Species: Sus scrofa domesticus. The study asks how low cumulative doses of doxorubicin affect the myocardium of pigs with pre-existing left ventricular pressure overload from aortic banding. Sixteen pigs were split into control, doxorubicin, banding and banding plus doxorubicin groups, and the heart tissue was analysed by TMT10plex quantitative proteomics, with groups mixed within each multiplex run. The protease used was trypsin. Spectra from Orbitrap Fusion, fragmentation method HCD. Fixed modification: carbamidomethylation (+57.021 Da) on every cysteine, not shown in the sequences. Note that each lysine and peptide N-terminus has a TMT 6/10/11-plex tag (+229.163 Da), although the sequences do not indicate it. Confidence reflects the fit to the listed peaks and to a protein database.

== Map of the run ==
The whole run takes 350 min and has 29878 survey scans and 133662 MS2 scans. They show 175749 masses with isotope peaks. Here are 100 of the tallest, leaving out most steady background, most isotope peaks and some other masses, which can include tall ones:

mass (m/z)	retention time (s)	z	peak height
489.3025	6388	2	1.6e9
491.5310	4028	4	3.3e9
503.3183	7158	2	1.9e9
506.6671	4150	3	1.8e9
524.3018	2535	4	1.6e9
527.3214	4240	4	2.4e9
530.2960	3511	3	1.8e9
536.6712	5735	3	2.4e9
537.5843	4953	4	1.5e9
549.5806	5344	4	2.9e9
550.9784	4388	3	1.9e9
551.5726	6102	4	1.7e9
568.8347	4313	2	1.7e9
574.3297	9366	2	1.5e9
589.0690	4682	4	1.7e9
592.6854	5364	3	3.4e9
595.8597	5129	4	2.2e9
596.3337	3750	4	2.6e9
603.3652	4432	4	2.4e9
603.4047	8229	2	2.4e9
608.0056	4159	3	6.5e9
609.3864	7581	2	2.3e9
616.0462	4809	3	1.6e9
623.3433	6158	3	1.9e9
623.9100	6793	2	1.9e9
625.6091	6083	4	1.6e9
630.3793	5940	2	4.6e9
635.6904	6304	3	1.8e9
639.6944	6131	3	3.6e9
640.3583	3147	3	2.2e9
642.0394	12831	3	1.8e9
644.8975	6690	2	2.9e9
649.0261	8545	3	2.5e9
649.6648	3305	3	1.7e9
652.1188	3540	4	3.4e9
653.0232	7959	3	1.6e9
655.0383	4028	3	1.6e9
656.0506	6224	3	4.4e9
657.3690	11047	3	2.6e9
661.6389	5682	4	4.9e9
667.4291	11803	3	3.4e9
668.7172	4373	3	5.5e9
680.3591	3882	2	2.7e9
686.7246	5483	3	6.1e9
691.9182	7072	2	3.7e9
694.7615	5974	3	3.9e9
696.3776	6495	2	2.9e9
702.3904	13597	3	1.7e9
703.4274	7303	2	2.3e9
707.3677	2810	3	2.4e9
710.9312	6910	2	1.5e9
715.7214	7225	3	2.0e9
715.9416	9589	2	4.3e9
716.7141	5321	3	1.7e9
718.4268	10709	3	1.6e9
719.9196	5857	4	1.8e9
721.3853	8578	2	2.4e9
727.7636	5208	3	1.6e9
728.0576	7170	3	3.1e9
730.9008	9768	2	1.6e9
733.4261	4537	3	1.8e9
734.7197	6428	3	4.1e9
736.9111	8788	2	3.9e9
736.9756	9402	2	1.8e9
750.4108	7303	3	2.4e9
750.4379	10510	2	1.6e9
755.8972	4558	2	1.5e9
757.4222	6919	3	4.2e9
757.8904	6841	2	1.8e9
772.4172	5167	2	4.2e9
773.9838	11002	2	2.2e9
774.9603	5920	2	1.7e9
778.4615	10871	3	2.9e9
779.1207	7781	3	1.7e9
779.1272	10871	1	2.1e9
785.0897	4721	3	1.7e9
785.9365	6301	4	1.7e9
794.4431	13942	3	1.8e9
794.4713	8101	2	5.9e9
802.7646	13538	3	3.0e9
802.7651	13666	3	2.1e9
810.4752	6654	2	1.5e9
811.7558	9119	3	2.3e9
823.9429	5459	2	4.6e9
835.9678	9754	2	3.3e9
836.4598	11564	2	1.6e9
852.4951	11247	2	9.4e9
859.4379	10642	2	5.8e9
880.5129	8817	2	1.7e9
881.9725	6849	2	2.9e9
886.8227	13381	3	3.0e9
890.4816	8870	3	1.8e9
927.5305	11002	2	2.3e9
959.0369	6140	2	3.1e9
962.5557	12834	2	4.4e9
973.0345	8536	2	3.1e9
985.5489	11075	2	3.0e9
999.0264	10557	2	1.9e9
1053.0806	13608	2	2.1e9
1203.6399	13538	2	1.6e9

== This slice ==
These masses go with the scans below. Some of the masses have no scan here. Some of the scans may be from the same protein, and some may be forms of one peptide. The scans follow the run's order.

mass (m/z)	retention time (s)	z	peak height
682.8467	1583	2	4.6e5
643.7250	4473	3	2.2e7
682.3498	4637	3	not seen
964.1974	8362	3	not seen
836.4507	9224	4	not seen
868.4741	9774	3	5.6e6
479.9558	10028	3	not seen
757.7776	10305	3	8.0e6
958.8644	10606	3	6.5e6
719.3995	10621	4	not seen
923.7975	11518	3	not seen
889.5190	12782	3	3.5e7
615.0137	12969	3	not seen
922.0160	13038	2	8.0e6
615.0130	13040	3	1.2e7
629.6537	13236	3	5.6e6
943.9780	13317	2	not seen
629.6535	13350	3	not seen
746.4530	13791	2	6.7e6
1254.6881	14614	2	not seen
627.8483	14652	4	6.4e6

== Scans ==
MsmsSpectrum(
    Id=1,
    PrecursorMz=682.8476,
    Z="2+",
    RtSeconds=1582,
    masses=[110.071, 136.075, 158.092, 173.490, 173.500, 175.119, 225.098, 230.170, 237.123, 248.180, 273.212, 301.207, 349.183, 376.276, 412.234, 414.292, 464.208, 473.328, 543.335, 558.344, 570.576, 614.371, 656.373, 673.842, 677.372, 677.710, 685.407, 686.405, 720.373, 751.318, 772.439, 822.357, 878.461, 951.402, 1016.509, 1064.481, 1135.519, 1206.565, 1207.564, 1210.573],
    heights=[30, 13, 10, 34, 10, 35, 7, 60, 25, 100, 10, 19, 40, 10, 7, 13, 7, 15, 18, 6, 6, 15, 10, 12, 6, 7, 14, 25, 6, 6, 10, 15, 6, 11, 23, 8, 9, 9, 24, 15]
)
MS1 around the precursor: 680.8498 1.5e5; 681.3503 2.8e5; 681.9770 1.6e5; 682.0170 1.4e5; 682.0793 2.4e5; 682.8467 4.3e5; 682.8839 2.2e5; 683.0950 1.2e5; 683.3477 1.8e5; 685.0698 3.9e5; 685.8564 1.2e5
Interpreted peaks:
  175.119 y1
  349.183 y3
  464.208 y4
  751.318 y7
  822.357 y8
  951.402 y9
  1064.481 y10
  301.207 b1
  414.292 b2
  543.335 b3
  614.371 b4
  685.407 b5
  772.439 b6
  1016.509 b8
  158.092 y1-NH3
  273.212 a1
  673.842 p-H2O^2
  230.170 tag ion
Match: ALEAASEDSSR (99%)
Source protein: Enoyl-CoA delta isomerase 2 (ECI2, F1RWZ4)

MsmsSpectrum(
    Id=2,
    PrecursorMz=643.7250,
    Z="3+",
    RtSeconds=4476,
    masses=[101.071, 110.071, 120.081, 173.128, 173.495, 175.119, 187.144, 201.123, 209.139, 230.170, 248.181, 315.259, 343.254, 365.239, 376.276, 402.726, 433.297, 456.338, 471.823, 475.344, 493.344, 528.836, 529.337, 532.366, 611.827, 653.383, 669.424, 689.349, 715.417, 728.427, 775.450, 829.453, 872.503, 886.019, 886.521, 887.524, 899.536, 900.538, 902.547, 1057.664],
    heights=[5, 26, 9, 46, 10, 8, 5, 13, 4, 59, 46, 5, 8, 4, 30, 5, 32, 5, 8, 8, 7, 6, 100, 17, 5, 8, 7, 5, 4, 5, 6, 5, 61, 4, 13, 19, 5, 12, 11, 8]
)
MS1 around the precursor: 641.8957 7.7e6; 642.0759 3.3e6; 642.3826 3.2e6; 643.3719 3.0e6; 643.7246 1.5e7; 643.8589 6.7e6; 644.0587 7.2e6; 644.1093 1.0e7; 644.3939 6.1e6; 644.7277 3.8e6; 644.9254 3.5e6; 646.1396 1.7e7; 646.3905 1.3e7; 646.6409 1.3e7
Interpreted peaks:
  376.276 y1
  475.344 y2
  775.450 y5
  872.503 y6
  343.254 b1
  456.338 b2
  471.823 b4^2
  1057.664 b5
  529.337 b5^2
  315.259 a1
  715.417 int(LKED)
  230.170 tag ion
Match: LLKEDPGNEVK (99%)
Source protein: Enoyl-CoA delta isomerase 2 (ECI2, F1RWZ4)

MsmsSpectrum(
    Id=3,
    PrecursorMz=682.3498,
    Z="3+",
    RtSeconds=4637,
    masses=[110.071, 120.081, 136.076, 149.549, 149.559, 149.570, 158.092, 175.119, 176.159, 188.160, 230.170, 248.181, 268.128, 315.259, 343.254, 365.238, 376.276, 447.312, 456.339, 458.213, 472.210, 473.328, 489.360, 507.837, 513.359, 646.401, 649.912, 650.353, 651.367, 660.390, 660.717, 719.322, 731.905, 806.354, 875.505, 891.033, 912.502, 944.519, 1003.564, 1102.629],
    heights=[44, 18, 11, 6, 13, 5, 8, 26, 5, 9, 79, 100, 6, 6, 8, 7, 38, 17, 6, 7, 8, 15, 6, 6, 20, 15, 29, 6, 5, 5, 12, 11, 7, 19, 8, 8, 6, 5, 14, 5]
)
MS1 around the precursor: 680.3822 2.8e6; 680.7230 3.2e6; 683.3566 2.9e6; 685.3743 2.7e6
Interpreted peaks:
  175.119 y1
  875.505 y7
  1003.564 y8
  1102.629 y9
  719.322 b4
  806.354 b5
  472.210 b6^2
  158.092 y1-NH3
  110.071 imm H
  120.081 imm F
  230.170 tag ion
Match: EACESHVQAQILQFR (90%)
Source protein: Cullin 4A (CUL4A, A0A4X1U0M3)

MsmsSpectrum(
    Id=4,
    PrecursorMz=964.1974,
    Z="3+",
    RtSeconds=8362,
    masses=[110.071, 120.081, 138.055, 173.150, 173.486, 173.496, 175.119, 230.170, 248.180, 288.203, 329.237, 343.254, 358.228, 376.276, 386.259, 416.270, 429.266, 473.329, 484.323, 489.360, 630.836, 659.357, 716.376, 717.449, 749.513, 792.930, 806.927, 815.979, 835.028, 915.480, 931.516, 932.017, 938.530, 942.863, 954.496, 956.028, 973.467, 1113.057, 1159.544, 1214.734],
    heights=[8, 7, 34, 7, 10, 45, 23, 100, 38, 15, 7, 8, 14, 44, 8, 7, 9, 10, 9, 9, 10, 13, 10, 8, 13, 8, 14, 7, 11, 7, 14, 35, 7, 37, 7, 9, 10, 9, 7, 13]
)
Interpreted peaks:
  376.276 y1
  489.360 y2
  749.513 y4
  358.228 b1
  429.266 b2
  659.357 b4
  716.376 b5
  973.467 b7
  806.927 b11^2
  1214.734 y9-CH4SO
  942.863 p-CH4SO^3
  120.081 imm F
  230.170 tag ion
Match: QATEGPCNAPKPGM[+15.9949]LDFILK (90%)
Source protein: Enoyl-CoA delta isomerase 2 (ECI2, F1RWZ4)

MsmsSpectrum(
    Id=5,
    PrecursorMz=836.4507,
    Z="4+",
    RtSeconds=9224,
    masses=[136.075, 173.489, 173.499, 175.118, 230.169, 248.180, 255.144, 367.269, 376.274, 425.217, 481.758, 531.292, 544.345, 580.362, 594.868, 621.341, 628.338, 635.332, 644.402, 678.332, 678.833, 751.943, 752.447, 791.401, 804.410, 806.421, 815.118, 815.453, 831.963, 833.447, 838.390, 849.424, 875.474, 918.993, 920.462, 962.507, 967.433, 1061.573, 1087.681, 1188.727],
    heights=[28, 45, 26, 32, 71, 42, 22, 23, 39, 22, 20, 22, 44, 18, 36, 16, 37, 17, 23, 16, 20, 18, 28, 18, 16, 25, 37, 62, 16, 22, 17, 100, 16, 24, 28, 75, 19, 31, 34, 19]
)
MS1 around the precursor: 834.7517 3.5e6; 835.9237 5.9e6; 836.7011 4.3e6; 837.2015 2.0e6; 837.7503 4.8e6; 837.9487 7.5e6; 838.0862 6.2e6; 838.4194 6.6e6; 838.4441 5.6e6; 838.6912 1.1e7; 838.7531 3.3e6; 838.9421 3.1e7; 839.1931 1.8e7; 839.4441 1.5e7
Interpreted peaks:
  376.274 y1
  367.269 y2^2
  1087.681 y6
  544.345 y6^2
  1188.727 y7
  594.868 y7^2
  644.402 y8^2
  751.943 y10^2
  831.963 y11^2
  875.474 y12^2
  918.993 y13^2
  635.332 b3
  849.424 b5
  962.507 b6
  1061.573 b7
  136.075 imm Y
  230.169 tag ion
  752.447 y10^2+i
Match: QNYVDLVSSLSASSCSQVTPAADKK (99%)
Source protein: Enoyl-CoA delta isomerase 2 (ECI2, F1RWZ4)

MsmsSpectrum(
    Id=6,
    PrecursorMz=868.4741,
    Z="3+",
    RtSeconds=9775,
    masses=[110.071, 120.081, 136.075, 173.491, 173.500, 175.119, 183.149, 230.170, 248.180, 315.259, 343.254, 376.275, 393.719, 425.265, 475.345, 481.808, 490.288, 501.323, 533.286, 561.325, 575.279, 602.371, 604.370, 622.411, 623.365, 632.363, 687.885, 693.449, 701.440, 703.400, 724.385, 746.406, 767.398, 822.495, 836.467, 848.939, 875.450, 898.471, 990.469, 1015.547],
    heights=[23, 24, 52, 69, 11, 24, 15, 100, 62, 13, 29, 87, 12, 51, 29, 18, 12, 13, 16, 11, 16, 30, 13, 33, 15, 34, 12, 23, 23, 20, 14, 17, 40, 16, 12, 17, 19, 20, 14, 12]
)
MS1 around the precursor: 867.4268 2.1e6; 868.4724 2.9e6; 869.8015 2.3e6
Interpreted peaks:
  175.119 y1
  623.365 y8^2
  687.885 y9^2
  343.254 b1
  490.288 b2
  315.259 a1
  110.071 imm H
  136.075 imm Y
  230.170 tag ion
Match: LM[+15.9949]QEREVPEYLNHVSKR with an M+1 precursor (50%)
Source protein: Cullin 4A (CUL4A, A0A4X1U0M3), if the peptide is right

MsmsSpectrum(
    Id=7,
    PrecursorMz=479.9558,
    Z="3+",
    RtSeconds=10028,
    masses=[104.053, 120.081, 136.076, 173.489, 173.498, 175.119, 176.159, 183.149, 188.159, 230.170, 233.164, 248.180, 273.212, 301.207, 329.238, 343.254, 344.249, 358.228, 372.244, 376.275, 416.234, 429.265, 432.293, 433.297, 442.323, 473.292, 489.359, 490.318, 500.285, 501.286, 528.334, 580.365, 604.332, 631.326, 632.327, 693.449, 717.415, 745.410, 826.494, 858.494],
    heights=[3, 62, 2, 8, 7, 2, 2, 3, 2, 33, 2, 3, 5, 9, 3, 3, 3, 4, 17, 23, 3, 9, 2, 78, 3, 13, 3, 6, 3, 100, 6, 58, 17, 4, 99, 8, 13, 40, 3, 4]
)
Interpreted peaks:
  376.275 y1
  433.297 y2
  580.365 y3
  693.449 y4
  301.207 b1
  372.244 b2
  501.286 b3
  632.327 b4
  745.410 b5
  858.494 b6
  273.212 a1
  344.249 a2
  473.292 a3
  604.332 a4
  717.415 a5
  104.053 imm M
  120.081 imm F
  230.170 tag ion
Match: AAEMLIFGK (99%)
Source protein: Enoyl-CoA delta isomerase 2 (ECI2, F1RWZ4)

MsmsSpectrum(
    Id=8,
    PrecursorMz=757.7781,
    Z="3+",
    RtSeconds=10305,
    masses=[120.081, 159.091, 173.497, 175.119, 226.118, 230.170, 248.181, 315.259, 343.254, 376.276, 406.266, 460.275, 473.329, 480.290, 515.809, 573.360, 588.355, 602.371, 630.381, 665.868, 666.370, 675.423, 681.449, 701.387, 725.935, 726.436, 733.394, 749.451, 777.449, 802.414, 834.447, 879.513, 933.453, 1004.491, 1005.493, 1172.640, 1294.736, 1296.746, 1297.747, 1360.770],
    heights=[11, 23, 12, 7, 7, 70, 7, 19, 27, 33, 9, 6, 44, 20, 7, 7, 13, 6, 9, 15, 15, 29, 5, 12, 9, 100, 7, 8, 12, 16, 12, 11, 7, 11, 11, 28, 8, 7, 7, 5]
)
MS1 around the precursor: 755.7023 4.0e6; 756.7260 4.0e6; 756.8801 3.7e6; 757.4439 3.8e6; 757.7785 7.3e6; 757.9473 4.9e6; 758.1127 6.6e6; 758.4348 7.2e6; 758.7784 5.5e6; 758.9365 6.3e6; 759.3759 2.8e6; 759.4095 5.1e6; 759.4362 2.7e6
Interpreted peaks:
  376.276 y1
  473.329 y2
  480.290 b4^2
  515.809 b5^2
  665.868 b7^2
  701.387 b8^2
  159.091 imm W
  230.170 tag ion
  666.370 b7^2+i
Match: AKWDAWNALGNLPK (90%)
Source protein: Enoyl-CoA delta isomerase 2 (ECI2, F1RWZ4)

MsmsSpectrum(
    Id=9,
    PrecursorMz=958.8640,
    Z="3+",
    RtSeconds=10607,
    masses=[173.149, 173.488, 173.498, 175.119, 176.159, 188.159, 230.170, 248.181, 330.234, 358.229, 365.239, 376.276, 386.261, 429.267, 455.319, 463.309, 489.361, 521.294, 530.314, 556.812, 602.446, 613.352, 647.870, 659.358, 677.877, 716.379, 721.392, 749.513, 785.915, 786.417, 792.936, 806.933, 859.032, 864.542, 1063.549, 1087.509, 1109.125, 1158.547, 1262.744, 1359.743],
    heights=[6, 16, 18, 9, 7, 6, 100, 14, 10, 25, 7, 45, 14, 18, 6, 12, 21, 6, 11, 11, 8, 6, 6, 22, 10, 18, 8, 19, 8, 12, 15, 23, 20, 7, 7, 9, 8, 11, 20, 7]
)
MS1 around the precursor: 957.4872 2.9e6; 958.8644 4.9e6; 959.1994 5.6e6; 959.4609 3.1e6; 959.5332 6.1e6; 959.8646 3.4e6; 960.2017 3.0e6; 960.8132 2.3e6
Relative to scan 4, the neutral mass is about 16.00 Da lighter. The peaks in common include that scan's b1, b2, b4, b5, b11^2, y1, y2 and y4.
Interpreted peaks:
  376.276 y1
  489.361 y2
  602.446 y3
  749.513 y4
  864.542 y5
  1262.744 y9
  859.032 y11^2
  358.229 b1
  429.267 b2
  530.314 b3
  659.358 b4
  716.379 b5
  1087.509 b8
  1158.547 b9
  806.933 b11^2
  1063.549 b16^2
  330.234 a1
  455.319 int(PK)
  230.170 tag ion
Match: QATEGPCNAPKPGMLDFILK (99%)
Source protein: Enoyl-CoA delta isomerase 2 (ECI2, F1RWZ4)

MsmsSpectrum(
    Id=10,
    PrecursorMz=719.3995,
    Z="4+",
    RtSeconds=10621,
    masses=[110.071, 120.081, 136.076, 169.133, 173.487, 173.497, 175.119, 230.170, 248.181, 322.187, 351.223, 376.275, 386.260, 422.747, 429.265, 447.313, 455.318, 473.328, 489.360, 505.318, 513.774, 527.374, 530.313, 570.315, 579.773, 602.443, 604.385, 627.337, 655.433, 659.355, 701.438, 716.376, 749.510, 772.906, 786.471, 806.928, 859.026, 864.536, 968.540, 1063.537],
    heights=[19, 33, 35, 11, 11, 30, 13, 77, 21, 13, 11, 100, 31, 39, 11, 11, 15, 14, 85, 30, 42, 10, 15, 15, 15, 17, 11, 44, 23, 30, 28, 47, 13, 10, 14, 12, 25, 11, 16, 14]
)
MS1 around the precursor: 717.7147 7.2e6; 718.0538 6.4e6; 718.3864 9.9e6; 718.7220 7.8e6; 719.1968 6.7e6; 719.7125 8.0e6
Same neutral mass as scan 9, in a different charge state and at about the same time. The peaks in common include that scan's b11^2, b16^2, y1, y2, y3, y4, y5 and y11^2.
Interpreted peaks:
  376.275 y1
  489.360 y2
  602.443 y3
  749.510 y4
  864.536 y5
  859.026 y11^2
  429.265 b2
  530.313 b3
  659.355 b4
  716.376 b5
  806.928 b11^2
  1063.537 b16^2
  455.318 int(PK)
  120.081 imm F
  230.170 tag ion
Match: QATEGPCNAPKPGMLDFILK (99%)
Source protein: Enoyl-CoA delta isomerase 2 (ECI2, F1RWZ4)

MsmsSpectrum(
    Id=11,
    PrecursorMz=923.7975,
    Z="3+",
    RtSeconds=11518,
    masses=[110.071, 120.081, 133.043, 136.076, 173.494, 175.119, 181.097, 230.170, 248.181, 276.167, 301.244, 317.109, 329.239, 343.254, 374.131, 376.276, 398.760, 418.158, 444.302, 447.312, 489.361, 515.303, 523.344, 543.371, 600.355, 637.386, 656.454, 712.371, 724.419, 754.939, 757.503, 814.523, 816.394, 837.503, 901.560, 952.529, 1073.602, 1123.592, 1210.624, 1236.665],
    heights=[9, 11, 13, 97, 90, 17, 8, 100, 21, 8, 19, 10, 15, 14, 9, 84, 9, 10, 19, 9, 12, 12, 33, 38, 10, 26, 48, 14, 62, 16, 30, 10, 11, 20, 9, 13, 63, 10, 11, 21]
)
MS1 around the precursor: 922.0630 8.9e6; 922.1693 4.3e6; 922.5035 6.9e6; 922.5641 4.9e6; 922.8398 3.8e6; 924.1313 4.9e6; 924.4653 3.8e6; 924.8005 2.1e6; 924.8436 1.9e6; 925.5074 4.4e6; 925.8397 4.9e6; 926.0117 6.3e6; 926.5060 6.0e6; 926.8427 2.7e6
Interpreted peaks:
  376.276 y1
  523.344 y2
  637.386 y3
  724.419 y4
  837.503 y5
  952.529 y6
  1123.592 y8
  1210.624 y9
  343.254 b1
  444.302 b2
  543.371 b3
  656.454 b4
  757.503 b5
  814.523 b6
  901.560 b7
  1073.602 b9
  1236.665 b10
  317.109 int(GSGD)
  374.131 int(SGND)
  120.081 imm F
  133.043 imm C(cam)
  136.076 imm Y
  230.170 tag ion
Match: ITVLTGSGDYYCSGNDLSNFK (99%)
Source protein: Enoyl-CoA delta isomerase 2 (ECI2, F1RWZ4)

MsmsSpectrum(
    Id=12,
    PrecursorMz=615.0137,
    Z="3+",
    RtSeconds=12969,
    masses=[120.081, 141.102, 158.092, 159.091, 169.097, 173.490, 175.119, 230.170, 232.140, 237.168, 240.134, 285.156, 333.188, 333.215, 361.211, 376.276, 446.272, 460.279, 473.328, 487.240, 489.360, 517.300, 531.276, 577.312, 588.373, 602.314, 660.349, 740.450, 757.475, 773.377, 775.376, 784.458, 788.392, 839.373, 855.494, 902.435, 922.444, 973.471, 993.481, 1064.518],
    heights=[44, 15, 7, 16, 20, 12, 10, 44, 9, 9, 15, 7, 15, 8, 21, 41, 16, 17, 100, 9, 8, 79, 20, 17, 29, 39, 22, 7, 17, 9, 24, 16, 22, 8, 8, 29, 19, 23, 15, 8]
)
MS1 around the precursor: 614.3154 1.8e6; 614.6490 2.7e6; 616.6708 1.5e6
Interpreted peaks:
  376.276 y1
  473.328 y2
  237.168 y2^2
  757.475 y5
  531.276 b2
  602.314 b3
  788.392 b4
  902.435 b5
  973.471 b6
  740.450 y5-NH3
  285.156 int(LGN)
  159.091 imm W
  230.170 tag ion
Match: WDAWNALGNLPK (99%)
Source protein: Enoyl-CoA delta isomerase 2 (ECI2, F1RWZ4)
Probable second peptide in the scan: MVGVPAAFDM[+15.9949]MLTGR, charge 3, m/z 614.32; its peaks: y1 175.119, y2 232.140, y3 333.188, y4 446.272, b2 460.279, b3 517.300, y5 577.312, b6 784.458, y7 839.373, b7 855.494

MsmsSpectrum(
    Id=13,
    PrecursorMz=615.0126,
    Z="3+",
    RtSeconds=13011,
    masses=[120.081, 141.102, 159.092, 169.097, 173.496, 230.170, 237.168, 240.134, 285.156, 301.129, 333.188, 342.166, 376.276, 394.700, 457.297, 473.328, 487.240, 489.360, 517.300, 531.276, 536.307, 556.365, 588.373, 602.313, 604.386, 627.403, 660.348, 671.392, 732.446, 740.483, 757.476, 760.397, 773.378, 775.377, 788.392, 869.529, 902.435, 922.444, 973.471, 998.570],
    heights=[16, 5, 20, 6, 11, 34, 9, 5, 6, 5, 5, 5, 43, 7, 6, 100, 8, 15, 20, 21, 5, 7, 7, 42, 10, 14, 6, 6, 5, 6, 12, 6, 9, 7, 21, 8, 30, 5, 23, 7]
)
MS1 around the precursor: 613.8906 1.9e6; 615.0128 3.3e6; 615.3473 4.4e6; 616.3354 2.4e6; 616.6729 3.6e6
The same precursor as scan 12. The peaks in common include scan 12's b3, b4, b5, b6, y1, y2, y2^2 and y5.
Interpreted peaks:
  376.276 y1
  473.328 y2
  237.168 y2^2
  757.476 y5
  531.276 b2
  602.313 b3
  788.392 b4
  902.435 b5
  973.471 b6
  760.397 a4
  285.156 int(LGN)
  301.129 int(WN)
  159.092 imm W
  230.170 tag ion
Match: WDAWNALGNLPK (99%)
Source protein: Enoyl-CoA delta isomerase 2 (ECI2, F1RWZ4)

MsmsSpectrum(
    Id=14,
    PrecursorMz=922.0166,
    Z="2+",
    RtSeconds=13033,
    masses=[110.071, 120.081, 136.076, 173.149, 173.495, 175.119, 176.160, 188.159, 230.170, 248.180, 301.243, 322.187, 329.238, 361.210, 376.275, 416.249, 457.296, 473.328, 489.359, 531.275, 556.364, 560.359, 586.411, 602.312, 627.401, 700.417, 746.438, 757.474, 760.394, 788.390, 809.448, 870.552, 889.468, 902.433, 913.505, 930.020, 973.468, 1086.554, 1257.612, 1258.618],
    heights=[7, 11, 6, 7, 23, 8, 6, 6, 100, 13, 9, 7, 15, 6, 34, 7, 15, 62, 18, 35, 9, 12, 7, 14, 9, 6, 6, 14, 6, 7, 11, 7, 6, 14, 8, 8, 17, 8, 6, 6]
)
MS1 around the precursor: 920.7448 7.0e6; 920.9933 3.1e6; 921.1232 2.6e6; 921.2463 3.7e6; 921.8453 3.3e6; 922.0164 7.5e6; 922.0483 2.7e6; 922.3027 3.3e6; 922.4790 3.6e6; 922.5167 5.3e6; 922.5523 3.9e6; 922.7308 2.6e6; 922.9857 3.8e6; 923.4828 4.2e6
Same neutral mass as scan 12, in a different charge state. The peaks in common include that scan's b2, b3, b4, b5, b6, y1, y2 and y5.
Interpreted peaks:
  376.275 y1
  473.328 y2
  586.411 y3
  757.474 y5
  870.552 y6
  416.249 b1
  531.275 b2
  602.312 b3
  788.390 b4
  902.433 b5
  973.468 b6
  1086.554 b7
  1257.612 b9
  760.394 a4
  913.505 p-NH3^2
  230.170 tag ion
  1258.618 b9+i
Match: WDAWNALGNLPK (99%)
Source protein: Enoyl-CoA delta isomerase 2 (ECI2, F1RWZ4)

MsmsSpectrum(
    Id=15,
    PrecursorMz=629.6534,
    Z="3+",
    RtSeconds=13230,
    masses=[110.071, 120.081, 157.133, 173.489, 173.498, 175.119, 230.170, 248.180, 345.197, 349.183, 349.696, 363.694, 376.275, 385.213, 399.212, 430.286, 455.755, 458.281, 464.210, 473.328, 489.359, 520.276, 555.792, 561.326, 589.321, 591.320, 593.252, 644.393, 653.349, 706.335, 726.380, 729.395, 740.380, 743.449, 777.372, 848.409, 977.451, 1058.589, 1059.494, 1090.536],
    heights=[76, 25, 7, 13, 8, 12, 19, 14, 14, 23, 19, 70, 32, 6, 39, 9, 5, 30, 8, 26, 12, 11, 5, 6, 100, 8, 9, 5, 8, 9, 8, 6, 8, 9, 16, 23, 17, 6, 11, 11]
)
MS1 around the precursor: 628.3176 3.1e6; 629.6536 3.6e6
Interpreted peaks:
  175.119 y1
  349.183 y3
  464.210 y4
  593.252 y5
  706.335 y6
  777.372 y7
  848.409 y8
  977.451 y9
  1090.536 y10
  345.197 b1
  458.281 b2
  589.321 b3
  726.380 b4
  363.694 b4^2
  399.212 b5^2
  455.755 b6^2
  520.276 b7^2
  555.792 b8^2
  430.286 a2
  561.326 a3
  110.071 imm H
  230.170 tag ion
Match: DIMHALEAAIEDSSR (99%)
Source protein: a variant or close relative of Enoyl-CoA delta isomerase 2 (ECI2, F1RWZ4)

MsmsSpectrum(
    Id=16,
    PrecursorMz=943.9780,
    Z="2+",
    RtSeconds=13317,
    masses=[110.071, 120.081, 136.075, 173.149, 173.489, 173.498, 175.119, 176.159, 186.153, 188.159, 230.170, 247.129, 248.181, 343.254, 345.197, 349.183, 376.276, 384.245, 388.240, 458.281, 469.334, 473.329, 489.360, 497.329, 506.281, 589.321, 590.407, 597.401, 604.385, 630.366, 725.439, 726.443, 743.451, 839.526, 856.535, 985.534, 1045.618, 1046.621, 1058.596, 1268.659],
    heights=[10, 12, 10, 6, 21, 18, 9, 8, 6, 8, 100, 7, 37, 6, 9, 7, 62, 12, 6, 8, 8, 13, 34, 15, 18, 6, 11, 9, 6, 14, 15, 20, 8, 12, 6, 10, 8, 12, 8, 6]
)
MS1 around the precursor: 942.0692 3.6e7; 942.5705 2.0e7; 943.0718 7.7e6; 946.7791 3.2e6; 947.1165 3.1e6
Same neutral mass as scan 15, at another charge. Recurring here: scan 15's b1, b2, b3, y1 and y3.
Interpreted peaks:
  175.119 y1
  349.183 y3
  345.197 b1
  458.281 b2
  589.321 b3
  110.071 imm H
  230.170 tag ion
Match: DIMHALEAAIEDSSR (90%)
Source protein: a variant or close relative of Enoyl-CoA delta isomerase 2 (ECI2, F1RWZ4)

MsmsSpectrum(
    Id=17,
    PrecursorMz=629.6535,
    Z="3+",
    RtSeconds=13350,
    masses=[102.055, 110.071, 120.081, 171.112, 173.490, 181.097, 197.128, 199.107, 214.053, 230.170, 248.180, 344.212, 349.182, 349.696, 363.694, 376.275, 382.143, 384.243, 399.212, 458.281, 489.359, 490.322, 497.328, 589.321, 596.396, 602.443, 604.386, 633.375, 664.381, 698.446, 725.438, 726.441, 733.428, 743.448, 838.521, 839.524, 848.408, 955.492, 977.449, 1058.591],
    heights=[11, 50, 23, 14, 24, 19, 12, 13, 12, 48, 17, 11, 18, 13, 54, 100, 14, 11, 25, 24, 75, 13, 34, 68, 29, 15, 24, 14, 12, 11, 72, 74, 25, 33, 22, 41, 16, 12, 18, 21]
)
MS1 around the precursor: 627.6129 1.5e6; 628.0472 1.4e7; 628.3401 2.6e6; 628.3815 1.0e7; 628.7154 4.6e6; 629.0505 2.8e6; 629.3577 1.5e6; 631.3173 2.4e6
The same precursor as scan 15, but 2 min later. Shared peaks include scan 15's b2, b3, b4^2, b5^2, y3, y8 and y9.
Interpreted peaks:
  349.182 y3
  848.408 y8
  977.449 y9
  458.281 b2
  589.321 b3
  363.694 b4^2
  399.212 b5^2
  102.055 imm E
  110.071 imm H
  230.170 tag ion
Match: DIMHALEAAIEDSSR (99%)
Source protein: a variant or close relative of Enoyl-CoA delta isomerase 2 (ECI2, F1RWZ4)

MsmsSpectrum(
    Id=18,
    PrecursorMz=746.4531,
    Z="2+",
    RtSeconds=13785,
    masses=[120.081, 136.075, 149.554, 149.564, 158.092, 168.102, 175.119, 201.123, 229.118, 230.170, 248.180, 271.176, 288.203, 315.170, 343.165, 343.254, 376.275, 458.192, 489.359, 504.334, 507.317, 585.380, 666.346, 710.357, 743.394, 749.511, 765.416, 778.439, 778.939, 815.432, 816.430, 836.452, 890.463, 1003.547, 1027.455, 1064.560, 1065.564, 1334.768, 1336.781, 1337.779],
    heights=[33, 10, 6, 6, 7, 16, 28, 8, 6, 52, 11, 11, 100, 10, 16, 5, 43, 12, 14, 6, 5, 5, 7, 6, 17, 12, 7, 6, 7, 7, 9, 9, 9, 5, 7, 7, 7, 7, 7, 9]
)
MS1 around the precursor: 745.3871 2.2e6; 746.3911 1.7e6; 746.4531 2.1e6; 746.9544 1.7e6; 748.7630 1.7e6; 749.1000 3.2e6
Compared with scan 10, the neutral mass is about 1382.68 Da lighter. Recurring here: that scan's y1, y2 and y4.
Interpreted peaks:
  376.275 y1
  489.359 y2
  749.511 y4
  743.394 b5
  890.463 b6
  1003.547 b7
  120.081 imm F
  230.170 tag ion
Match: PGMLDFILK (99%)
Source protein: Enoyl-CoA delta isomerase 2 (ECI2, F1RWZ4)

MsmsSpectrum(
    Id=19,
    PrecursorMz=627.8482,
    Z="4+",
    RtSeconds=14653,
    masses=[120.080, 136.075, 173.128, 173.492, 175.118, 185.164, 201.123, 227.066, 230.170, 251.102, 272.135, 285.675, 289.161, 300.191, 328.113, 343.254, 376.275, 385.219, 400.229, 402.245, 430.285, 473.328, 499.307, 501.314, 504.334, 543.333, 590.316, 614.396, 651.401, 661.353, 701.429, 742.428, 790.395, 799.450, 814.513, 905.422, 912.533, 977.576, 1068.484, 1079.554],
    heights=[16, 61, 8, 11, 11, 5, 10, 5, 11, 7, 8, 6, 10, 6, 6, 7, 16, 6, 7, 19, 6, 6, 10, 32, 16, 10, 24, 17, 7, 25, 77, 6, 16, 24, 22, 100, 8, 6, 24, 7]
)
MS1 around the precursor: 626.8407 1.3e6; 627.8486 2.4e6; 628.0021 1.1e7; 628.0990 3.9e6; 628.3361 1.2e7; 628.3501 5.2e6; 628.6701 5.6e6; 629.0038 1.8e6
Interpreted peaks:
  376.275 y1
  504.334 y2
  651.401 y3
  1079.554 y7
  543.333 b3
  742.428 b5
  799.450 b6
  912.533 b7
  120.080 imm F
  230.170 tag ion
Match: EALAQGLVTAVFPDDTFQK (90%)
Source protein: Enoyl-CoA delta isomerase 2 (ECI2, F1RWZ4)
Probable second peptide in the scan: LSCAEDYLSLVLNR, charge 3, m/z 628.00; its peaks: y1 175.118, y2 289.161, y3 402.245, b2 430.285, y4 501.314, b3 590.316, y5 614.396, b4 661.353, y6 701.429, b5 790.395, y7 814.513, b6 905.422, y8 977.576, b7 1068.484

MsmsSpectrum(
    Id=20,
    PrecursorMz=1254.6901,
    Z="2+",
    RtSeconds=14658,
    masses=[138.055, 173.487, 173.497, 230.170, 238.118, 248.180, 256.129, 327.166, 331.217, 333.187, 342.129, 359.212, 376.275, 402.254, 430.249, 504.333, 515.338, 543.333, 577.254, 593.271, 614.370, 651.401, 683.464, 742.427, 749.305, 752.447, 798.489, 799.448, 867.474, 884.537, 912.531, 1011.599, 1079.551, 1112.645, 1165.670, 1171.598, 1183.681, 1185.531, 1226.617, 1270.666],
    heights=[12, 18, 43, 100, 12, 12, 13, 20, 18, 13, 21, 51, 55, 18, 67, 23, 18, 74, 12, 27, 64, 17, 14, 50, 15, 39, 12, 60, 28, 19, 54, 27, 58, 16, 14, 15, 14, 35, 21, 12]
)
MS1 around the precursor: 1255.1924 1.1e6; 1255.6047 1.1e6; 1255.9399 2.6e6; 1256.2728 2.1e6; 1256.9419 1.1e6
Same neutral mass as scan 19, in a different charge state and at about the same time. Recurring here: scan 19's b3, b5, b6, b7, y1, y2, y3 and y7.
Interpreted peaks:
  376.275 y1
  504.333 y2
  651.401 y3
  752.447 y4
  867.474 y5
  1079.551 y7
  1226.617 y8
  359.212 b1
  430.249 b2
  543.333 b3
  614.370 b4
  742.427 b5
  799.448 b6
  912.531 b7
  1011.599 b8
  1112.645 b9
  1183.681 b10
  1165.670 b10-H2O
  331.217 a1
  402.254 a2
  515.338 a3
  884.537 a7
  230.170 tag ion
Match: EALAQGLVTAVFPDDTFQK (99%)
Source protein: Enoyl-CoA delta isomerase 2 (ECI2, F1RWZ4)
Probable second peptide in the scan: LGLGIDEDEVTAEEPSAAVPDEIPPLEGDEDASR, charge 3, m/z 1255.60; its peaks: y3 333.187, y5 577.254, b5 683.464, y7 749.305, b6 798.489, b9 1171.598, y11 1185.531, b10 1270.666

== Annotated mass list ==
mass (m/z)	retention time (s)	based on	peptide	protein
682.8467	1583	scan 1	ALEAASEDSSR	ECI2
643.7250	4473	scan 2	LLKEDPGNEVK	ECI2
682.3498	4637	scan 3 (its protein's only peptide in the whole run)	EACESHVQAQILQFR	CUL4A (rests on one peptide)
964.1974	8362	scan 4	QATEGPCNAPKPGM[+15.9949]LDFILK	ECI2
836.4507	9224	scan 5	QNYVDLVSSLSASSCSQVTPAADKK	ECI2
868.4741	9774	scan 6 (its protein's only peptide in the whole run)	LM[+15.9949]QEREVPEYLNHVSKR with an M+1 precursor (uncertain)	CUL4A, if the peptide is right (rests on one peptide)
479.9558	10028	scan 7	AAEMLIFGK	ECI2
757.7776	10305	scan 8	AKWDAWNALGNLPK	ECI2
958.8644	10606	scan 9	QATEGPCNAPKPGMLDFILK	ECI2
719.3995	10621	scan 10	QATEGPCNAPKPGMLDFILK	ECI2
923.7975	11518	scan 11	ITVLTGSGDYYCSGNDLSNFK	ECI2
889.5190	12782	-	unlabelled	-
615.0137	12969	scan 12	WDAWNALGNLPK	ECI2
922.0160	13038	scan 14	WDAWNALGNLPK	ECI2
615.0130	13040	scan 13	WDAWNALGNLPK	ECI2
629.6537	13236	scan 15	DIMHALEAAIEDSSR	a variant or close relative of ECI2
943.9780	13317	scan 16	DIMHALEAAIEDSSR	a variant or close relative of ECI2
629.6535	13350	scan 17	DIMHALEAAIEDSSR	a variant or close relative of ECI2
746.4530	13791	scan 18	PGMLDFILK	ECI2
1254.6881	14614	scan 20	EALAQGLVTAVFPDDTFQK	ECI2
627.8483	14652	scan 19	EALAQGLVTAVFPDDTFQK	ECI2

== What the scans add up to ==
- Scans 1, 2, 4, 5, 7, 8, 9, 10, 11, 12, 13, 14, 15, 16, 17, 18, 19 and 20: 11 peptides of Enoyl-CoA delta isomerase 2 (ECI2, F1RWZ4) or of its close relatives.